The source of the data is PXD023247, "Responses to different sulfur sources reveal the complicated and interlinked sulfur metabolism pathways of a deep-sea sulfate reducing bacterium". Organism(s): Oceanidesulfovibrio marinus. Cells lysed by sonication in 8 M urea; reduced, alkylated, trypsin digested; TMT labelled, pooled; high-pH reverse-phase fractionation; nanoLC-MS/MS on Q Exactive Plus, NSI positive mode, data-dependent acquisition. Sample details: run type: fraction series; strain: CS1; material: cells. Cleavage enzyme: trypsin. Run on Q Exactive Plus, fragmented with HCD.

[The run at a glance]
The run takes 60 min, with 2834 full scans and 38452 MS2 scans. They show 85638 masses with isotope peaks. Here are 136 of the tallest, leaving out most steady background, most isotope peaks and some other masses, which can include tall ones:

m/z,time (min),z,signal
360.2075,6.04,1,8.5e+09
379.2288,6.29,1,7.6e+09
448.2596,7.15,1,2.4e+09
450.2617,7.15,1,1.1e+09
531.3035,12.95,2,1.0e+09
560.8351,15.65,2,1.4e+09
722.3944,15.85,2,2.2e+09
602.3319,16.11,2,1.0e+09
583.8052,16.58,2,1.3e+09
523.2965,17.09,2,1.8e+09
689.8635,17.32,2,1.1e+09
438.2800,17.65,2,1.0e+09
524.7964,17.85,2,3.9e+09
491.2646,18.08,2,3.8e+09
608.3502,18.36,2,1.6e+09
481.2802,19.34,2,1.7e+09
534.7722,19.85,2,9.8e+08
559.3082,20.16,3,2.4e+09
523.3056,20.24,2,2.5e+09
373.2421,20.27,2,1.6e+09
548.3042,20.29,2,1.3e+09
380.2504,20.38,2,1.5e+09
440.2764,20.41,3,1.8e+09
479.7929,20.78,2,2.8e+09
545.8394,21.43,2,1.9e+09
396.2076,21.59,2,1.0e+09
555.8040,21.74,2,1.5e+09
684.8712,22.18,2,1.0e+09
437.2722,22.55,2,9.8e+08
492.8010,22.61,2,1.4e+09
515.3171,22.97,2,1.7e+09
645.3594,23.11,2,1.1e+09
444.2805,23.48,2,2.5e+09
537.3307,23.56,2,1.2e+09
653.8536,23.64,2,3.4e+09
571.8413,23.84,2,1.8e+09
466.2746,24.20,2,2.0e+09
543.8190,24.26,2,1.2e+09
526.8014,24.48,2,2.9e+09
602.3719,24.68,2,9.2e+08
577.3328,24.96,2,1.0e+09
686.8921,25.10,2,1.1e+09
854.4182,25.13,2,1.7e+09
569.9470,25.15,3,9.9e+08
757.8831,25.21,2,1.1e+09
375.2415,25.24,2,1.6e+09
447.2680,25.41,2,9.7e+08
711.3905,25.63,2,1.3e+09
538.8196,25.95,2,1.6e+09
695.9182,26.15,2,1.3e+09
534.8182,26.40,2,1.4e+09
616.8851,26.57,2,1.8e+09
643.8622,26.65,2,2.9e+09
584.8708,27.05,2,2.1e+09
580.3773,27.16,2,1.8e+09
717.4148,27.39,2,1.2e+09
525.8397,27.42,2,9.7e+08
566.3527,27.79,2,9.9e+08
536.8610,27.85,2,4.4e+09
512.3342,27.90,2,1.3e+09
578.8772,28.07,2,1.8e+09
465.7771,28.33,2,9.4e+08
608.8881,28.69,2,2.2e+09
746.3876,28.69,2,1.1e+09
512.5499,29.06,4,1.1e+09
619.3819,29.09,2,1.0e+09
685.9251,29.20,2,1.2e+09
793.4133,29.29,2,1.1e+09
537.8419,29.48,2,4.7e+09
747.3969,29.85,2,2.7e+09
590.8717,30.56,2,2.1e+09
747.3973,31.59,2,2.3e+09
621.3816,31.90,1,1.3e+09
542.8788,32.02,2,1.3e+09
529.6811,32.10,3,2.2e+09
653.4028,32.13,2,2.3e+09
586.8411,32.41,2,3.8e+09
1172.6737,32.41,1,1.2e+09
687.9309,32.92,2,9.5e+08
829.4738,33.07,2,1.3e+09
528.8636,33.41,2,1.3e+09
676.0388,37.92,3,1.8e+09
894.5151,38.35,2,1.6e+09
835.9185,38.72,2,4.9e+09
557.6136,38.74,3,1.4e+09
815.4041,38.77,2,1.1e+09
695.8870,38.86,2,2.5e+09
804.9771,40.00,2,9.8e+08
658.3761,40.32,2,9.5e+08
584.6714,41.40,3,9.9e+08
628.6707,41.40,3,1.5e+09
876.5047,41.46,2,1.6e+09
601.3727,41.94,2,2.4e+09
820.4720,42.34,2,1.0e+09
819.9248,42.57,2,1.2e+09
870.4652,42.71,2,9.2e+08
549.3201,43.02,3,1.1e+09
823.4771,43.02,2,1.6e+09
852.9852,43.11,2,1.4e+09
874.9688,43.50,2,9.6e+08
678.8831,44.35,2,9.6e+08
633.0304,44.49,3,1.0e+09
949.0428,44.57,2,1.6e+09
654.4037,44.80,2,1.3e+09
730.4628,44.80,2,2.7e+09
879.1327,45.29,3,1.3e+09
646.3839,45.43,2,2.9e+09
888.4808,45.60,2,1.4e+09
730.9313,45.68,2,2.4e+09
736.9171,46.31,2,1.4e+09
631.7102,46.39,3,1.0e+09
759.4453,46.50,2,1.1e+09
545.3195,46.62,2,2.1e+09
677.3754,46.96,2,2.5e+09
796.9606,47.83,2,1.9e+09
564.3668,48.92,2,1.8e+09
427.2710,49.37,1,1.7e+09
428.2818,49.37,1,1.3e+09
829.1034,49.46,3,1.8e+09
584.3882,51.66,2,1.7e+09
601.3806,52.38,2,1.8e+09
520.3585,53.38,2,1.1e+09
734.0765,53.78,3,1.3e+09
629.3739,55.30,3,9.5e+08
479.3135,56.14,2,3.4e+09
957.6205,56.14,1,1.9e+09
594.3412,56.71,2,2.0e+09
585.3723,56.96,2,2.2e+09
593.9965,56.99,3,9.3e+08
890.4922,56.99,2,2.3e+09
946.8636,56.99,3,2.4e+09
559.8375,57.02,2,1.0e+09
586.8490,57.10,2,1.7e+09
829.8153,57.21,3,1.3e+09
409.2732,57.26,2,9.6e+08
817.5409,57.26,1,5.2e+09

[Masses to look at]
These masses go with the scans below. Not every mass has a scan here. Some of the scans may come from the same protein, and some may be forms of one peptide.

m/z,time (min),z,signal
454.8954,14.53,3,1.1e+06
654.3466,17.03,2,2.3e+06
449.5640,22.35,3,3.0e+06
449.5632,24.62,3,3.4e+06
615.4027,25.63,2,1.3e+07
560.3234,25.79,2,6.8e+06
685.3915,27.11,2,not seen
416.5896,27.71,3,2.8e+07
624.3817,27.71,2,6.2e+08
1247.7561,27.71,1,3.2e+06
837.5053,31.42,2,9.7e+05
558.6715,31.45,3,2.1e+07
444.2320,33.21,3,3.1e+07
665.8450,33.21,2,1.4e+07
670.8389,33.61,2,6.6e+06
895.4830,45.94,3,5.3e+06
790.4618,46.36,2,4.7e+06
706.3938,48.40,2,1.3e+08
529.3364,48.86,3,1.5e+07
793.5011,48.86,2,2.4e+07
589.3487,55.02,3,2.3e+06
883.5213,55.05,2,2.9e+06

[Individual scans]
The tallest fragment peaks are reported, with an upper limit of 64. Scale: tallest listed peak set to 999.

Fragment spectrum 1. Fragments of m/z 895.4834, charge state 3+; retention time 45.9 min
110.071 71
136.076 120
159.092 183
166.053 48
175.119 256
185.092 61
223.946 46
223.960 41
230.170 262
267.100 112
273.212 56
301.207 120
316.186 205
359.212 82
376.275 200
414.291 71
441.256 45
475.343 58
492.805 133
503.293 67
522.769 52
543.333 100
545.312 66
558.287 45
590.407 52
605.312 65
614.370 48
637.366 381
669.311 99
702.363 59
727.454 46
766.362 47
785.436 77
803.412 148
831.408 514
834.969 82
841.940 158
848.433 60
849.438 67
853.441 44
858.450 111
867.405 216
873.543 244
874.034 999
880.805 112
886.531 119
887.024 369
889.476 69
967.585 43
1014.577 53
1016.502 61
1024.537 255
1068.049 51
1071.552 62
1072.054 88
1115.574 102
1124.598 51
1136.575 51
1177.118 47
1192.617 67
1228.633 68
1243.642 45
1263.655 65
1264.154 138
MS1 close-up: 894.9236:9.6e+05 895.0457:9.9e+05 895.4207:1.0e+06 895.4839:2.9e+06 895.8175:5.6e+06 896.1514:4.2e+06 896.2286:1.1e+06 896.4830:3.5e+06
Possible identities:
  (tmt)-ALEALTRPC(cam)TVQVYTDSLYVR, probability 0.99
From: Ribonuclease H (rnhA, A0A6M4XMU4)
Peak assignments: imm. Y 136.08 | y1 175.12 | intact tag 230.17 | a1 273.21 | b1 301.21 | b2 414.29 | b7 2+ 492.81 | b3 543.33 | y9 2+ 558.29 | b4 614.37 | y5 637.37 | b5 727.45 | b12 2+ 785.44 | b13 2+ 834.97 | y7 853.44 | prec-H2O 3+ 889.48 | b7-NH3 967.59 | y8 1016.50 | b16 2+ 1024.54 | b17 2+ 1068.05 | y18 2+ 1071.55 | y18 2+ M+1 1072.05 | y9 1115.57 | b18 2+ 1124.60 | y20 2+ 1192.62

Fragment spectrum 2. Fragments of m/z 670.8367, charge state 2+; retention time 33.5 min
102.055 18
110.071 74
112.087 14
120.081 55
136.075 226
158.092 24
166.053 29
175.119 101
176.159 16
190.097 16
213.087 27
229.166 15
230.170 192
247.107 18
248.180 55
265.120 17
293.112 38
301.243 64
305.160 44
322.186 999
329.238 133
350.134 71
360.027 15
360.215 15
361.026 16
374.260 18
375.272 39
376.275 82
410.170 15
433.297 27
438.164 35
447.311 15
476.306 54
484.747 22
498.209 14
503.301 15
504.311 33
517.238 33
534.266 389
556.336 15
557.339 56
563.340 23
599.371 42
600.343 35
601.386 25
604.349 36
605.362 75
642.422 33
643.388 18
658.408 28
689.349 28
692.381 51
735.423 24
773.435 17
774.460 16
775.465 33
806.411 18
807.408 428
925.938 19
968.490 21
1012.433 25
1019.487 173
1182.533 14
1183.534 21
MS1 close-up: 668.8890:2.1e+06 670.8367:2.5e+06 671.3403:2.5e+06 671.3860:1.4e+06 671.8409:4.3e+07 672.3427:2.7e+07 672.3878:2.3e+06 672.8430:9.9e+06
Possible identities:
  (tmt)-VFSEDPDFR, probability 0.99
From: Glycosyltransferase family 4 protein (E8L03_01205, A0ABX6NAK5)
Peak assignments: imm. E 102.06 | imm. R-NH3 112.09 | imm. F 120.08 | y1-NH3 158.09 | y1 175.12 | DP internal 213.09 | intact tag 230.17 | a1 301.24 | y2-NH3 305.16 | y2 322.19 | b1 329.24 | b2 476.31 | y8-NH3 2+ 498.21 | y4-NH3 517.24 | y4 534.27 | b3 563.34 | b4 692.38 | b5 807.41 | y8 1012.43 | b7 1019.49

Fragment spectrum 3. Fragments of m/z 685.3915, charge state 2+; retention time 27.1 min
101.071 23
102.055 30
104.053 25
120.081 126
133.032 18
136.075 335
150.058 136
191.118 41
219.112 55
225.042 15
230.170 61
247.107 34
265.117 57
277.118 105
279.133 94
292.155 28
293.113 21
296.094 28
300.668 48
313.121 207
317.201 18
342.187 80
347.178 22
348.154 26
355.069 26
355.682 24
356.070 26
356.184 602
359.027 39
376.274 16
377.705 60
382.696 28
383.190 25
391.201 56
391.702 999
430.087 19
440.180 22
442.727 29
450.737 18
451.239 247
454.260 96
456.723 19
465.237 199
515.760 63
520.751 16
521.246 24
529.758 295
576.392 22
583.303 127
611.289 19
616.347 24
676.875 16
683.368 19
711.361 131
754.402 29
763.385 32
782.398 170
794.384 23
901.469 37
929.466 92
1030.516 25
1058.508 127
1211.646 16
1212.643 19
Possible identities:
  (tmt)-FSNTDISK(tmt), probability 0.85
From: Uncharacterized protein (DQK91_12710, A0A6P1ZFS1)
Peak assignments: imm. F 120.08 | intact tag 230.17 | y1 376.27 | y3 576.39 | prec-NH3 2+ 676.88 | b5 794.38

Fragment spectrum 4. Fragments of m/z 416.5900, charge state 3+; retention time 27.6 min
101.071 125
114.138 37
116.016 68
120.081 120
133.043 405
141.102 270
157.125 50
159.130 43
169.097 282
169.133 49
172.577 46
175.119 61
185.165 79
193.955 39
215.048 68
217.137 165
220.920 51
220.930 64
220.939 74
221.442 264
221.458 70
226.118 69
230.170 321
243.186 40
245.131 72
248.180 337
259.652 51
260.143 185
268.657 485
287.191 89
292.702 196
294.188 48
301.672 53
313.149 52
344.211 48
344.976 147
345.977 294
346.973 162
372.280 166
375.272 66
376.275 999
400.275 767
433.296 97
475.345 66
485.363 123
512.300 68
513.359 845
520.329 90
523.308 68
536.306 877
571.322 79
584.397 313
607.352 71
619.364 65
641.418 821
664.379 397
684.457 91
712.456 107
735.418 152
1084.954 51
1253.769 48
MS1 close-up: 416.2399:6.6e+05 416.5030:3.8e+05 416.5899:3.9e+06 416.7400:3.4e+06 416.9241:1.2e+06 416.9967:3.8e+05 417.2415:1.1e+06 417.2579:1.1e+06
Possible identities:
  (tmt)-GLIAGAC(cam)K(tmt), probability 0.99
From: Cytoplasmic protein (E8L03_02005, A0ABX6NDE2)
Peak assignments: imm. C(cam) 133.04 | intact tag 230.17 | y2-NH3 2+ 260.14 | y2 2+ 268.66 | b1 287.19 | a2 372.28 | y1 376.28 | b2 400.28 | a3 485.36 | b3 513.36 | y2 536.31 | b4 584.40 | b5 641.42 | a6 684.46 | b6 712.46

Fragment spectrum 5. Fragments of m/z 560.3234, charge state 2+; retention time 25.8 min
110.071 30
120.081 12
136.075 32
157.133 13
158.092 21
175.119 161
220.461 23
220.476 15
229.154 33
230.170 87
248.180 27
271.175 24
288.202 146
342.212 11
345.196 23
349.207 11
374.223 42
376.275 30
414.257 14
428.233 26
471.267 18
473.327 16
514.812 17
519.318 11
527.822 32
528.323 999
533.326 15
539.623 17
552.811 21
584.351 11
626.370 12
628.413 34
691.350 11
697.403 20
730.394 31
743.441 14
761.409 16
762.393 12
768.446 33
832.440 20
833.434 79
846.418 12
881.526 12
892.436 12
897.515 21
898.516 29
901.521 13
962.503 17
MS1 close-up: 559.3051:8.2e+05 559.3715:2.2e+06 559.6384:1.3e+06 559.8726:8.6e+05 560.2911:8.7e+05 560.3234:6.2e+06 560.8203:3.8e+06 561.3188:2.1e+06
Possible identities:
  (tmt)-M(ox)DVVAAIR, probability 0.99
From: ABC transporter permease (DQK91_13210, A0A6P1ZF27)
Peak assignments: y1-NH3 158.09 | y1 175.12 | intact tag 230.17 | y2-NH3 271.18 | y2 288.20 | y3-NH3 342.21 | a1 349.21 | b2-CH4SO 428.23 | prec-CH4SO 2+ 528.32 | b4-CH4SO 626.37 | y6 628.41 | b5-CH4SO 697.40 | y7 743.44 | b5 761.41 | b6-CH4SO 768.45 | b6 832.44 | b7-CH4SO 881.53

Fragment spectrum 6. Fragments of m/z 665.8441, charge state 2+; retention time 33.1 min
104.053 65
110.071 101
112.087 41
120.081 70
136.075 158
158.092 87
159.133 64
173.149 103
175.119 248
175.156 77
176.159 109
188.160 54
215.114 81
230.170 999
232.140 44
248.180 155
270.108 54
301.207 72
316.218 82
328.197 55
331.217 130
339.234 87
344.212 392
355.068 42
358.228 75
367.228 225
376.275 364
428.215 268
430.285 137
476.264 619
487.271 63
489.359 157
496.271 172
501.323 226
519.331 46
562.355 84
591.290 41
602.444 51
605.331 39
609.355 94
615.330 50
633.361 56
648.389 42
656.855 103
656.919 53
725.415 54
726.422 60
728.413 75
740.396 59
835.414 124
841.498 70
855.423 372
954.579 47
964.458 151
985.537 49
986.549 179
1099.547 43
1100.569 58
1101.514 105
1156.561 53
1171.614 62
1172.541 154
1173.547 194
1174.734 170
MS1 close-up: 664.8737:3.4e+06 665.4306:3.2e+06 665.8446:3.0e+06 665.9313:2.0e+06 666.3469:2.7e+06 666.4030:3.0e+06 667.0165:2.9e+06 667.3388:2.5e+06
Possible identities:
  (tmt)-HELMDMLGR, probability 0.99
From: GTPase Era (era, A0A6P1ZP37)
Peak assignments: imm. M 104.05 | imm. H 110.07 | imm. R-NH3 112.09 | y1-NH3 158.09 | y1 175.12 | y2-NH3 215.11 | intact tag 230.17 | y2 232.14 | y3-NH3 328.20 | a1 339.23 | b1 367.23 | b5 2+ 428.22 | y4 476.26 | b2 496.27 | y5 591.29 | b3 609.36 | b4 740.40 | y7 835.41 | b5 855.42 | y8 964.46 | b7 1099.55 | b8 1156.56

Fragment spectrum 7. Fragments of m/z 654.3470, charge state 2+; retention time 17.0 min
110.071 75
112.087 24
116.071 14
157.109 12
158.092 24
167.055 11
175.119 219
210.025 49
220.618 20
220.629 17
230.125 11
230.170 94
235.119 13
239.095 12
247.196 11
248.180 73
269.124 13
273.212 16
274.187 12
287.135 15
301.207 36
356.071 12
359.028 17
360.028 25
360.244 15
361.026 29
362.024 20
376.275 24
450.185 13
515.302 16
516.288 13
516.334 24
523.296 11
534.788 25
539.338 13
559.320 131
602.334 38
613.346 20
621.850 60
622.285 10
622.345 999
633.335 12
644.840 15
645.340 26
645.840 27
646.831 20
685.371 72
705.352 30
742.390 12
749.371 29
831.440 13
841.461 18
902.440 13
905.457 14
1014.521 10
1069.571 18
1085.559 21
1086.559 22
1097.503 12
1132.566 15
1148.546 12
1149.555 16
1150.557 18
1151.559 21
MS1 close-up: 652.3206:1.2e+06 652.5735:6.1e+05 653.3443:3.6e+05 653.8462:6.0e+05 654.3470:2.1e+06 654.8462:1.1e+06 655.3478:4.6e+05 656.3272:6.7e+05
Possible identities:
  (tmt)-ASM(ox)VDGVVER, probability 0.55
From: Type III pantothenate kinase (coaX, A0ABX6NI80), if the peptide is right
Peak assignments: imm. R-NH3 112.09 | y1-H2O 157.11 | y1-NH3 158.09 | y1 175.12 | intact tag 230.17 | a1 273.21 | y2-NH3 287.14 | b1 301.21 | a2 360.24 | y5 559.32 | prec-CH4SO 2+ 622.35 | prec-H2O 2+ 645.34 | prec-H2O 2+ M+1 645.84 | b5-CH4SO 685.37 | b6-CH4SO 742.39 | b5 749.37 | b7-CH4SO 841.46 | y8-H2O 902.44 | b7 905.46 | b9-CH4SO 1069.57

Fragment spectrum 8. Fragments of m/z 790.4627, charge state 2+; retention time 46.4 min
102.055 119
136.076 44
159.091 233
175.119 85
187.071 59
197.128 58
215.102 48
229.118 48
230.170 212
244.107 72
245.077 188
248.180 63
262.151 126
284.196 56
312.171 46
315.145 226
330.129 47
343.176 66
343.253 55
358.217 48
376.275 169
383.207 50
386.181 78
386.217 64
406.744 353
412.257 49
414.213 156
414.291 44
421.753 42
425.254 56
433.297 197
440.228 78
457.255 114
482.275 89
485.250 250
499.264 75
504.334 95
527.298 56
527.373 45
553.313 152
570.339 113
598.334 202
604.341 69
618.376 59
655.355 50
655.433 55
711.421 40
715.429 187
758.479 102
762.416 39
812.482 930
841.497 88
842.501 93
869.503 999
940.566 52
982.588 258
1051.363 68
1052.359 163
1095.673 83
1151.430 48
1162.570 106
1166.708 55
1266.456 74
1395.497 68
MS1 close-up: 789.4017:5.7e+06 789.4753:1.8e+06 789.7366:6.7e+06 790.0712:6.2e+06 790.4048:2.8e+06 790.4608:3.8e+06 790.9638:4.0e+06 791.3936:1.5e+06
Possible identities:
  AGWVALLGPPNAGK(tmt), probability 0.99
From: GTPase Era (era, A0A6P1ZP37)
Peak assignments: imm. W 159.09 | intact tag 230.17 | GW internal 244.11 | VAL internal 284.20 | b3 315.15 | GWV internal 343.18 | y1 376.28 | a4 386.22 | b4 414.21 | y2 433.30 | a5 457.26 | b5 485.25 | y3 504.33 | a6 570.34 | b6 598.33 | y4 618.38 | b7 711.42 | y5 715.43 | y6 812.48 | y7 869.50 | y8 982.59 | y9 1095.67 | y10 1166.71

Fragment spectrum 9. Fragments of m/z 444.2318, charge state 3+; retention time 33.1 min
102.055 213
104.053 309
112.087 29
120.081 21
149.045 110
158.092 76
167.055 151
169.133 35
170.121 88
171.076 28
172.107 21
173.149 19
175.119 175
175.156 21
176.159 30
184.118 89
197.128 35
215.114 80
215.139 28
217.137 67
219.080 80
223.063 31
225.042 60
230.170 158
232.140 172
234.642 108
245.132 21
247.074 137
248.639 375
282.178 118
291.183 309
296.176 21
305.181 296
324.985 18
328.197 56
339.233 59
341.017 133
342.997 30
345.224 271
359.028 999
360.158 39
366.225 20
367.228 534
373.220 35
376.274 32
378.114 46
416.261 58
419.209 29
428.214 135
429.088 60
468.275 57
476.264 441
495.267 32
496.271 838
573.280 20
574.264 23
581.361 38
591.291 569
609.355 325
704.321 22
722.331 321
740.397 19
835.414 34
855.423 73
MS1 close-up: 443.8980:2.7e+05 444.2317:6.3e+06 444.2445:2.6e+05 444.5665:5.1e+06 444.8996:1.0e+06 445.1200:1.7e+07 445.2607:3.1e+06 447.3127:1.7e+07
Same neutral mass as scan 6, in a different charge state and at about the same time. Recurring here: that scan's b4, b5, b5 2+, y1, y2, y4, y5 and y7.
Possible identities:
  (tmt)-HELMDMLGR, probability 0.99
From: GTPase Era (era, A0A6P1ZP37)
Peak assignments: imm. E 102.06 | imm. M 104.05 | imm. R-NH3 112.09 | y1-NH3 158.09 | y1 175.12 | b1 2+ 184.12 | y2-NH3 215.11 | LM-CO internal 217.14 | MD-CO internal 219.08 | intact tag 230.17 | y2 232.14 | LM internal 245.13 | MD internal 247.07 | b2 2+ 248.64 | b3-H2O 2+ 296.18 | b3 2+ 305.18 | y3-NH3 328.20 | a1 339.23 | y3 345.22 | LMD internal 360.16 | b1 367.23 | MDM internal 378.11 | b5-H2O 2+ 419.21 | b5 2+ 428.21 | a2 468.28 | y4 476.26 | b2 496.27 | y5-H2O 573.28 | y5-NH3 574.26 | a3 581.36 | y5 591.29 | b3 609.36 | y6-H2O 704.32 | y6 722.33 | b4 740.40 | y7 835.41 | b5 855.42

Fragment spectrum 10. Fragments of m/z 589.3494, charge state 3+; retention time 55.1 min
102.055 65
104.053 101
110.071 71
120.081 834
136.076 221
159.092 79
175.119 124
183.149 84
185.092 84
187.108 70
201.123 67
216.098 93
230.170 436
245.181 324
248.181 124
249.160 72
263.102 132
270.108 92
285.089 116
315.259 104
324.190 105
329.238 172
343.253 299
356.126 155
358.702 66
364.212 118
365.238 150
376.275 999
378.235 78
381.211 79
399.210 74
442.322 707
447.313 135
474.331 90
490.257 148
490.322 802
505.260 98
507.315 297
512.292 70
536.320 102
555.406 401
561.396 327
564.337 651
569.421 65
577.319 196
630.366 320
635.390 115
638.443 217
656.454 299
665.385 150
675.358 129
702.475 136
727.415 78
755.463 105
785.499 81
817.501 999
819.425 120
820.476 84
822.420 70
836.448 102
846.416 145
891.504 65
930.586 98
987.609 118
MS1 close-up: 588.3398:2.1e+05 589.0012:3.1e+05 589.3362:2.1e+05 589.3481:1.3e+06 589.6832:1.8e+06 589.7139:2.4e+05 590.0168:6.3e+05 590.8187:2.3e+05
Possible identities:
  (tmt)-VILFDIGNTGMK(tmt), probability 0.99
From: Type III pantothenate kinase (coaX, A0ABX6NI80)
Peak assignments: imm. M 104.05 | imm. F 120.08 | NT internal 216.10 | intact tag 230.17 | FD internal 263.10 | y4-H2O 2+ 324.19 | b1 329.24 | y1 376.28 | y5-H2O 2+ 381.21 | b2 442.32 | y2 507.32 | b3 555.41 | y3 564.34 | y4 665.39 | b4 702.48 | b5 817.50 | y6-NH3 819.43 | y6 836.45 | b6 930.59 | b7 987.61

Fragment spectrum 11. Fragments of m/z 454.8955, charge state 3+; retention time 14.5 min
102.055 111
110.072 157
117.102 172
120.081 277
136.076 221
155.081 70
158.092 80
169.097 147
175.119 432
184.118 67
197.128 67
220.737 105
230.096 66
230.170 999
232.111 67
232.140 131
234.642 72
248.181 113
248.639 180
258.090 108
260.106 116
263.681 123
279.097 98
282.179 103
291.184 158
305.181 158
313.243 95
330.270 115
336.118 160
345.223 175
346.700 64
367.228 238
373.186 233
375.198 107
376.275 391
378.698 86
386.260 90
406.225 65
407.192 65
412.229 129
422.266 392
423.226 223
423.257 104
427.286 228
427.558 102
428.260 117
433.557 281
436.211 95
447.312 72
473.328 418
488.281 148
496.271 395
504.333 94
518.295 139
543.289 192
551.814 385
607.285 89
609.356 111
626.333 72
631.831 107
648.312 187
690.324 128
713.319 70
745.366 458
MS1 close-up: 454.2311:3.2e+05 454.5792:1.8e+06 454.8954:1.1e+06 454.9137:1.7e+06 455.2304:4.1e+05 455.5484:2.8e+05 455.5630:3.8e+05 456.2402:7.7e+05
Relative to scan 6, the neutral mass is about 31.99 Da heavier. Recurring here: scan 6's b1, b2, b3, y1 and y2.
Possible identities:
  (tmt)-HELM(ox)DM(ox)LGR, probability 0.99
From: GTPase Era (era, A0A6P1ZP37)
Peak assignments: imm. E 102.06 | imm. H 110.07 | y1-NH3 158.09 | y1 175.12 | b1 2+ 184.12 | intact tag 230.17 | y2 232.14 | b2 2+ 248.64 | b3 2+ 305.18 | y3 345.22 | b1 367.23 | b4 2+ 378.70 | y4-CH4SO 428.26 | b5 2+ 436.21 | b2 496.27 | y5-CH4SO 543.29 | y5 607.29 | b3 609.36 | y6-CH4SO 690.32

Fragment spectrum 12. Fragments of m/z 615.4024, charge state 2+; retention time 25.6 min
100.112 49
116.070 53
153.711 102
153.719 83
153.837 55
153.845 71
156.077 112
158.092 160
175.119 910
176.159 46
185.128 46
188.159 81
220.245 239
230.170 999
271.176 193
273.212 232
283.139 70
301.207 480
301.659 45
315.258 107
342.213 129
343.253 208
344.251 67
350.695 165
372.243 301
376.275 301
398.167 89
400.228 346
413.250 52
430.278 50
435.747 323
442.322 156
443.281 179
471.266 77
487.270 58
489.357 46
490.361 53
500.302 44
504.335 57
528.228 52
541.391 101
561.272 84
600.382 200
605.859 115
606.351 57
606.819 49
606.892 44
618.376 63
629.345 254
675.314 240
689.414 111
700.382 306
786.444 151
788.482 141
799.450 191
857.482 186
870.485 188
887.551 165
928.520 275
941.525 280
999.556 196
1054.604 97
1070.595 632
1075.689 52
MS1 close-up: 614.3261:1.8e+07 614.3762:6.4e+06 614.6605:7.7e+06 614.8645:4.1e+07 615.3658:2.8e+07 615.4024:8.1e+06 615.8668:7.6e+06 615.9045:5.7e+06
Possible identities:
  (tmt)-IVVANQK(tmt), probability 0.90
From: ParA family protein (DQK91_04135, A0A6P1ZN73)
Peak assignments: intact tag 230.17 | a1 315.26 | b1 343.25 | y1 376.28 | b2 442.32 | y2 504.34 | b3 541.39 | prec-NH3 2+ 606.89 | y3 618.38 | y4 689.41 | y5 788.48 | y6 887.55

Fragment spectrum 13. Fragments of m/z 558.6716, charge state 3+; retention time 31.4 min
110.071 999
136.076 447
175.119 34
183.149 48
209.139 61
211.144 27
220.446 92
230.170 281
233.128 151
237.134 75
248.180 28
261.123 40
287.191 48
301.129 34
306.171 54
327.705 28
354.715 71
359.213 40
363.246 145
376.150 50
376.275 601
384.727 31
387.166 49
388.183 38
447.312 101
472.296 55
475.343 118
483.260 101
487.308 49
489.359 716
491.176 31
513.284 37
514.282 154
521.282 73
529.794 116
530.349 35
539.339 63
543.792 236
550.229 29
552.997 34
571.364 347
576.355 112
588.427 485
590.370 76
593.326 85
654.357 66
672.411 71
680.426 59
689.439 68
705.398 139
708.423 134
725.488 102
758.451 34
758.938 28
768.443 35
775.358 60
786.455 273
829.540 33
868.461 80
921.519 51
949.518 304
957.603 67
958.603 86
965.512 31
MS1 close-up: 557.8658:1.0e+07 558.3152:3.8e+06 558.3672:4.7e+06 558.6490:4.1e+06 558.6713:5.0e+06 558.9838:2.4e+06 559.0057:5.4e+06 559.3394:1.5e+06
Possible identities:
  (tmt)-EIVTNYHVIK(tmt), probability 0.99
From: Trypsin-like peptidase domain-containing protein (DQK91_21055, A0A6P1ZCA3)
Peak assignments: imm. H 110.07 | imm. Y 136.08 | HV-CO internal 209.14 | intact tag 230.17 | HV internal 237.13 | YH internal 301.13 | b1 359.21 | y4 2+ 363.25 | y1 376.28 | b2 472.30 | y2 489.36 | YHVI internal 513.28 | b7 2+ 543.79 | prec-NH3 3+ 553.00 | b3 571.36 | y3 588.43 | b8 2+ 593.33 | b4 672.41 | y4 725.49 | b5-H2O 768.44 | b5 786.46 | a6 921.52 | b6 949.52

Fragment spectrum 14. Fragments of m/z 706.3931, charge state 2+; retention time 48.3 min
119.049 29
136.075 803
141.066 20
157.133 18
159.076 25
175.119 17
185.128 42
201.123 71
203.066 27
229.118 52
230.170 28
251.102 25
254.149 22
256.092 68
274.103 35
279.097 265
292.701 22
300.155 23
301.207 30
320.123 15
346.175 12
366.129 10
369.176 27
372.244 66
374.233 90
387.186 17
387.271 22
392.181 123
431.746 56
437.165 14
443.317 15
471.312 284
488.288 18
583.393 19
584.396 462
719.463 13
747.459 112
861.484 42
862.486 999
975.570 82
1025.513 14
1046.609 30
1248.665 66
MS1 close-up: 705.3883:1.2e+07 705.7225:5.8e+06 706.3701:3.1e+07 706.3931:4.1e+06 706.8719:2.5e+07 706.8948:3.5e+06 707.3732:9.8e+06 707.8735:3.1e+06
Possible identities:
  (tmt)-EYFLQDVLR, probability 0.90
From: ParA family protein (DQK91_04135, A0A6P1ZN73)
Peak assignments: imm. Y 136.08 | y1 175.12 | intact tag 230.17 | y3 387.27 | b6 1025.51

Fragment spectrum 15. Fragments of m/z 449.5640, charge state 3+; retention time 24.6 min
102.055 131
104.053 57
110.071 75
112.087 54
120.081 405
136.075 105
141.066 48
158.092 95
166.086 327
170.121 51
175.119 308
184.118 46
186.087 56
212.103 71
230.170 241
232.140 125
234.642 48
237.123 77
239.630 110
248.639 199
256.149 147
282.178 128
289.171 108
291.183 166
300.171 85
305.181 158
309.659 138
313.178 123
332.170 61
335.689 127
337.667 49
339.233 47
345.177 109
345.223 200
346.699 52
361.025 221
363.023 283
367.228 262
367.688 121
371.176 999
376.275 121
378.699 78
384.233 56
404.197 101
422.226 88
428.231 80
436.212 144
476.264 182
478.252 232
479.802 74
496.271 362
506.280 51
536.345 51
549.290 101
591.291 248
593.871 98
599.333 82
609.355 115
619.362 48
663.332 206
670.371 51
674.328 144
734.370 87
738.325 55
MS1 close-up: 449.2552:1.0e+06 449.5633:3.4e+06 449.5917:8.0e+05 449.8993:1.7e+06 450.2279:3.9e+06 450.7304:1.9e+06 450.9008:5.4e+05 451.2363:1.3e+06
Relative to scan 11, this peptide measures about 15.99 Da lighter. Recurring here: that scan's b2 2+, b3, b3 2+, b4 2+, b5 2+, y1, y2 and y3. Shifted by that mass: scan 11's y5 to 591.29.
Possible identities:
  (tmt)-HELM(ox)DMLGR, probability 0.99
From: GTPase Era (era, A0A6P1ZP37)
Peak assignments: imm. E 102.06 | imm. M 104.05 | imm. H 110.07 | imm. R-NH3 112.09 | y1-NH3 158.09 | y1 175.12 | b1 2+ 184.12 | intact tag 230.17 | y2 232.14 | b2 2+ 248.64 | b3 2+ 305.18 | a1 339.23 | y3 345.22 | b1 367.23 | b4 2+ 378.70 | prec-CH4SO 3+ 428.23 | b5 2+ 436.21 | y4 476.26 | b2 496.27 | y5 591.29 | b3 609.36 | y6-CH4SO 674.33 | y6 738.33

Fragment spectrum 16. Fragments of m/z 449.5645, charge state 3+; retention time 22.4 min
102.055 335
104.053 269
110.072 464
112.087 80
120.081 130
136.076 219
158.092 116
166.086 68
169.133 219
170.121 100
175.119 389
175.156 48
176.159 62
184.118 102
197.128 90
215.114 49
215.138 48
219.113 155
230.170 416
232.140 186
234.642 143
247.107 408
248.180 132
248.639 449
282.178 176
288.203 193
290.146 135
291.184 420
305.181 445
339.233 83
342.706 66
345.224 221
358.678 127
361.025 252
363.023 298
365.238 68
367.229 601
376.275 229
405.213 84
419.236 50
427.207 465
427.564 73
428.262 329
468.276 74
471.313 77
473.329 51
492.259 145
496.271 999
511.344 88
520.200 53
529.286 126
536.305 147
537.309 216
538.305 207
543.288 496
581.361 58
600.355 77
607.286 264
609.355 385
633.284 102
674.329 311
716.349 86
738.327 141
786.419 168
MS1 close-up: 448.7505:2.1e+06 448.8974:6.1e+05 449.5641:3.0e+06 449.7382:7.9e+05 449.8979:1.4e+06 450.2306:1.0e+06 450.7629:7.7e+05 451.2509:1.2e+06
The same precursor as scan 15, but 2 min earlier. A modification may sit on another residue here, which would move the fragments between the two sites. Shared peaks include scan 15's b2, b2 2+, b3, b3 2+, y1, y2, y3 and y6.
Possible identities:
  (tmt)-HELMDM(ox)LGR, probability 0.99
From: GTPase Era (era, A0A6P1ZP37)
Peak assignments: imm. E 102.06 | imm. M 104.05 | imm. H 110.07 | imm. R-NH3 112.09 | y1-NH3 158.09 | y1 175.12 | b1 2+ 184.12 | y2-NH3 215.11 | intact tag 230.17 | y2 232.14 | b2 2+ 248.64 | b3 2+ 305.18 | a1 339.23 | y3 345.22 | b1 367.23 | y4-CH4SO 428.26 | a2 468.28 | y4 492.26 | b2 496.27 | y5-CH4SO 543.29 | a3 581.36 | y5 607.29 | b3 609.36 | y6-CH4SO 674.33 | y6 738.33

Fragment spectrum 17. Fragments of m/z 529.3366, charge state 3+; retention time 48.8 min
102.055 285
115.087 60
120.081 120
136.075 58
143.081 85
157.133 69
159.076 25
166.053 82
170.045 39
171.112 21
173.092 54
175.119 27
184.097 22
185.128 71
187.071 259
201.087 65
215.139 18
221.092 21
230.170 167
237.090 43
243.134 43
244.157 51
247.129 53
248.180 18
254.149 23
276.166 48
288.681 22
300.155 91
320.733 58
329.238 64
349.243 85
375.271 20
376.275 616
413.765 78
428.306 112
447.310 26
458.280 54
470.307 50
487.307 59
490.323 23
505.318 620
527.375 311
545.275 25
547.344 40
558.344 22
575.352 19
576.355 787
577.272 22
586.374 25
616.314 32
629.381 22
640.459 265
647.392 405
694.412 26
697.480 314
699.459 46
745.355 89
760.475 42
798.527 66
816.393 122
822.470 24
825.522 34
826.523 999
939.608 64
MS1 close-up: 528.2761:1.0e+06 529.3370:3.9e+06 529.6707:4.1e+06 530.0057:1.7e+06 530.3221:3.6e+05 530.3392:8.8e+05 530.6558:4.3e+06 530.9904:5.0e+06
Possible identities:
  (tmt)-VVVLGELAAEK(tmt), probability 0.99
From: ABC transporter permease (DQK91_13210, A0A6P1ZF27)
Peak assignments: imm. E 102.06 | AA-CO internal 115.09 | AA internal 143.08 | LA-CO internal 157.13 | GE-CO internal 159.08 | LG internal 171.11 | AE-CO internal 173.09 | LA internal 185.13 | GE internal 187.07 | AE internal 201.09 | EL-CO internal 215.14 | intact tag 230.17 | EL internal 243.13 | y2-H2O 2+ 244.16 | y3 2+ 288.68 | LGE internal 300.16 | b1 329.24 | y1 376.28 | b2 428.31 | y2-H2O 487.31 | y2 505.32 | b3 527.38 | y3-H2O 558.34 | y3 576.36 | y10 2+ 629.38 | b4 640.46 | y4 647.39 | b5 697.48 | y5 760.48 | a6 798.53 | b6 826.52 | b7 939.61

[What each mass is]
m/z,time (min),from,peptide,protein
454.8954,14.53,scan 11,(tmt)-HELM(ox)DM(ox)LGR,era
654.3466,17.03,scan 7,(tmt)-ASM(ox)VDGVVER (uncertain),"coaX, if the peptide is right"
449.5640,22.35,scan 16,(tmt)-HELMDM(ox)LGR,era
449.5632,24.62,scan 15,(tmt)-HELM(ox)DMLGR,era
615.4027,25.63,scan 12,(tmt)-IVVANQK(tmt),ParA family protein (A0A6P1ZN73)
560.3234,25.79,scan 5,(tmt)-M(ox)DVVAAIR,ABC transporter permease (A0A6P1ZF27)
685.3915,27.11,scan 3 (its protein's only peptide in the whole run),(tmt)-FSNTDISK(tmt),Uncharacterized protein (A0A6P1ZFS1) (rests on one peptide)
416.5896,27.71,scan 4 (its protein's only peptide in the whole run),(tmt)-GLIAGAC(cam)K(tmt),Cytoplasmic protein (A0ABX6NDE2) (rests on one peptide)
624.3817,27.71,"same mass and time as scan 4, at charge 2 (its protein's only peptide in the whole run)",(tmt)-GLIAGAC(cam)K(tmt),Cytoplasmic protein (A0ABX6NDE2) (rests on one peptide)
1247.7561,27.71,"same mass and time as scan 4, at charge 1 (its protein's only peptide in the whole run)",(tmt)-GLIAGAC(cam)K(tmt),Cytoplasmic protein (A0ABX6NDE2) (rests on one peptide)
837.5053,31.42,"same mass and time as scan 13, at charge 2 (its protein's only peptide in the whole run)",(tmt)-EIVTNYHVIK(tmt),Trypsin-like peptidase domain-containing protein (A0A6P1ZCA3) (rests on one peptide)
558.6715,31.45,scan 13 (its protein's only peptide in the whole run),(tmt)-EIVTNYHVIK(tmt),Trypsin-like peptidase domain-containing protein (A0A6P1ZCA3) (rests on one peptide)
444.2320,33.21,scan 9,(tmt)-HELMDMLGR,era
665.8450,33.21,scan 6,(tmt)-HELMDMLGR,era
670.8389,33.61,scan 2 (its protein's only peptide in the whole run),(tmt)-VFSEDPDFR,Glycosyltransferase family 4 protein (A0ABX6NAK5) (rests on one peptide)
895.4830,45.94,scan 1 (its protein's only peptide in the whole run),(tmt)-ALEALTRPC(cam)TVQVYTDSLYVR,rnhA (rests on one peptide)
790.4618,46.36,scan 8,AGWVALLGPPNAGK(tmt),era
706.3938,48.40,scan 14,(tmt)-EYFLQDVLR,ParA family protein (A0A6P1ZN73)
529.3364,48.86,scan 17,(tmt)-VVVLGELAAEK(tmt),ABC transporter permease (A0A6P1ZF27)
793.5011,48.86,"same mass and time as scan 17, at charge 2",(tmt)-VVVLGELAAEK(tmt),ABC transporter permease (A0A6P1ZF27)
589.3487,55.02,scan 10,(tmt)-VILFDIGNTGMK(tmt),coaX
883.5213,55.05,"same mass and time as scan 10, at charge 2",(tmt)-VILFDIGNTGMK(tmt),coaX

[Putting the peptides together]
- Scans 5 and 17: 2 peptides of ABC transporter permease (DQK91_13210, A0A6P1ZF27). These scans cover residues 153-163 and 387-394 of its 396 residues.
- Scans 6, 8, 9, 11, 15 and 16: 2 peptides of GTPase Era (era, A0A6P1ZP37). These scans cover residues 13-26 and 275-283 of its 310 residues.
- Scans 12 and 14: 2 peptides of ParA family protein (DQK91_04135, A0A6P1ZN73). These scans cover residues 5-11 and 105-113 of its 259 residues.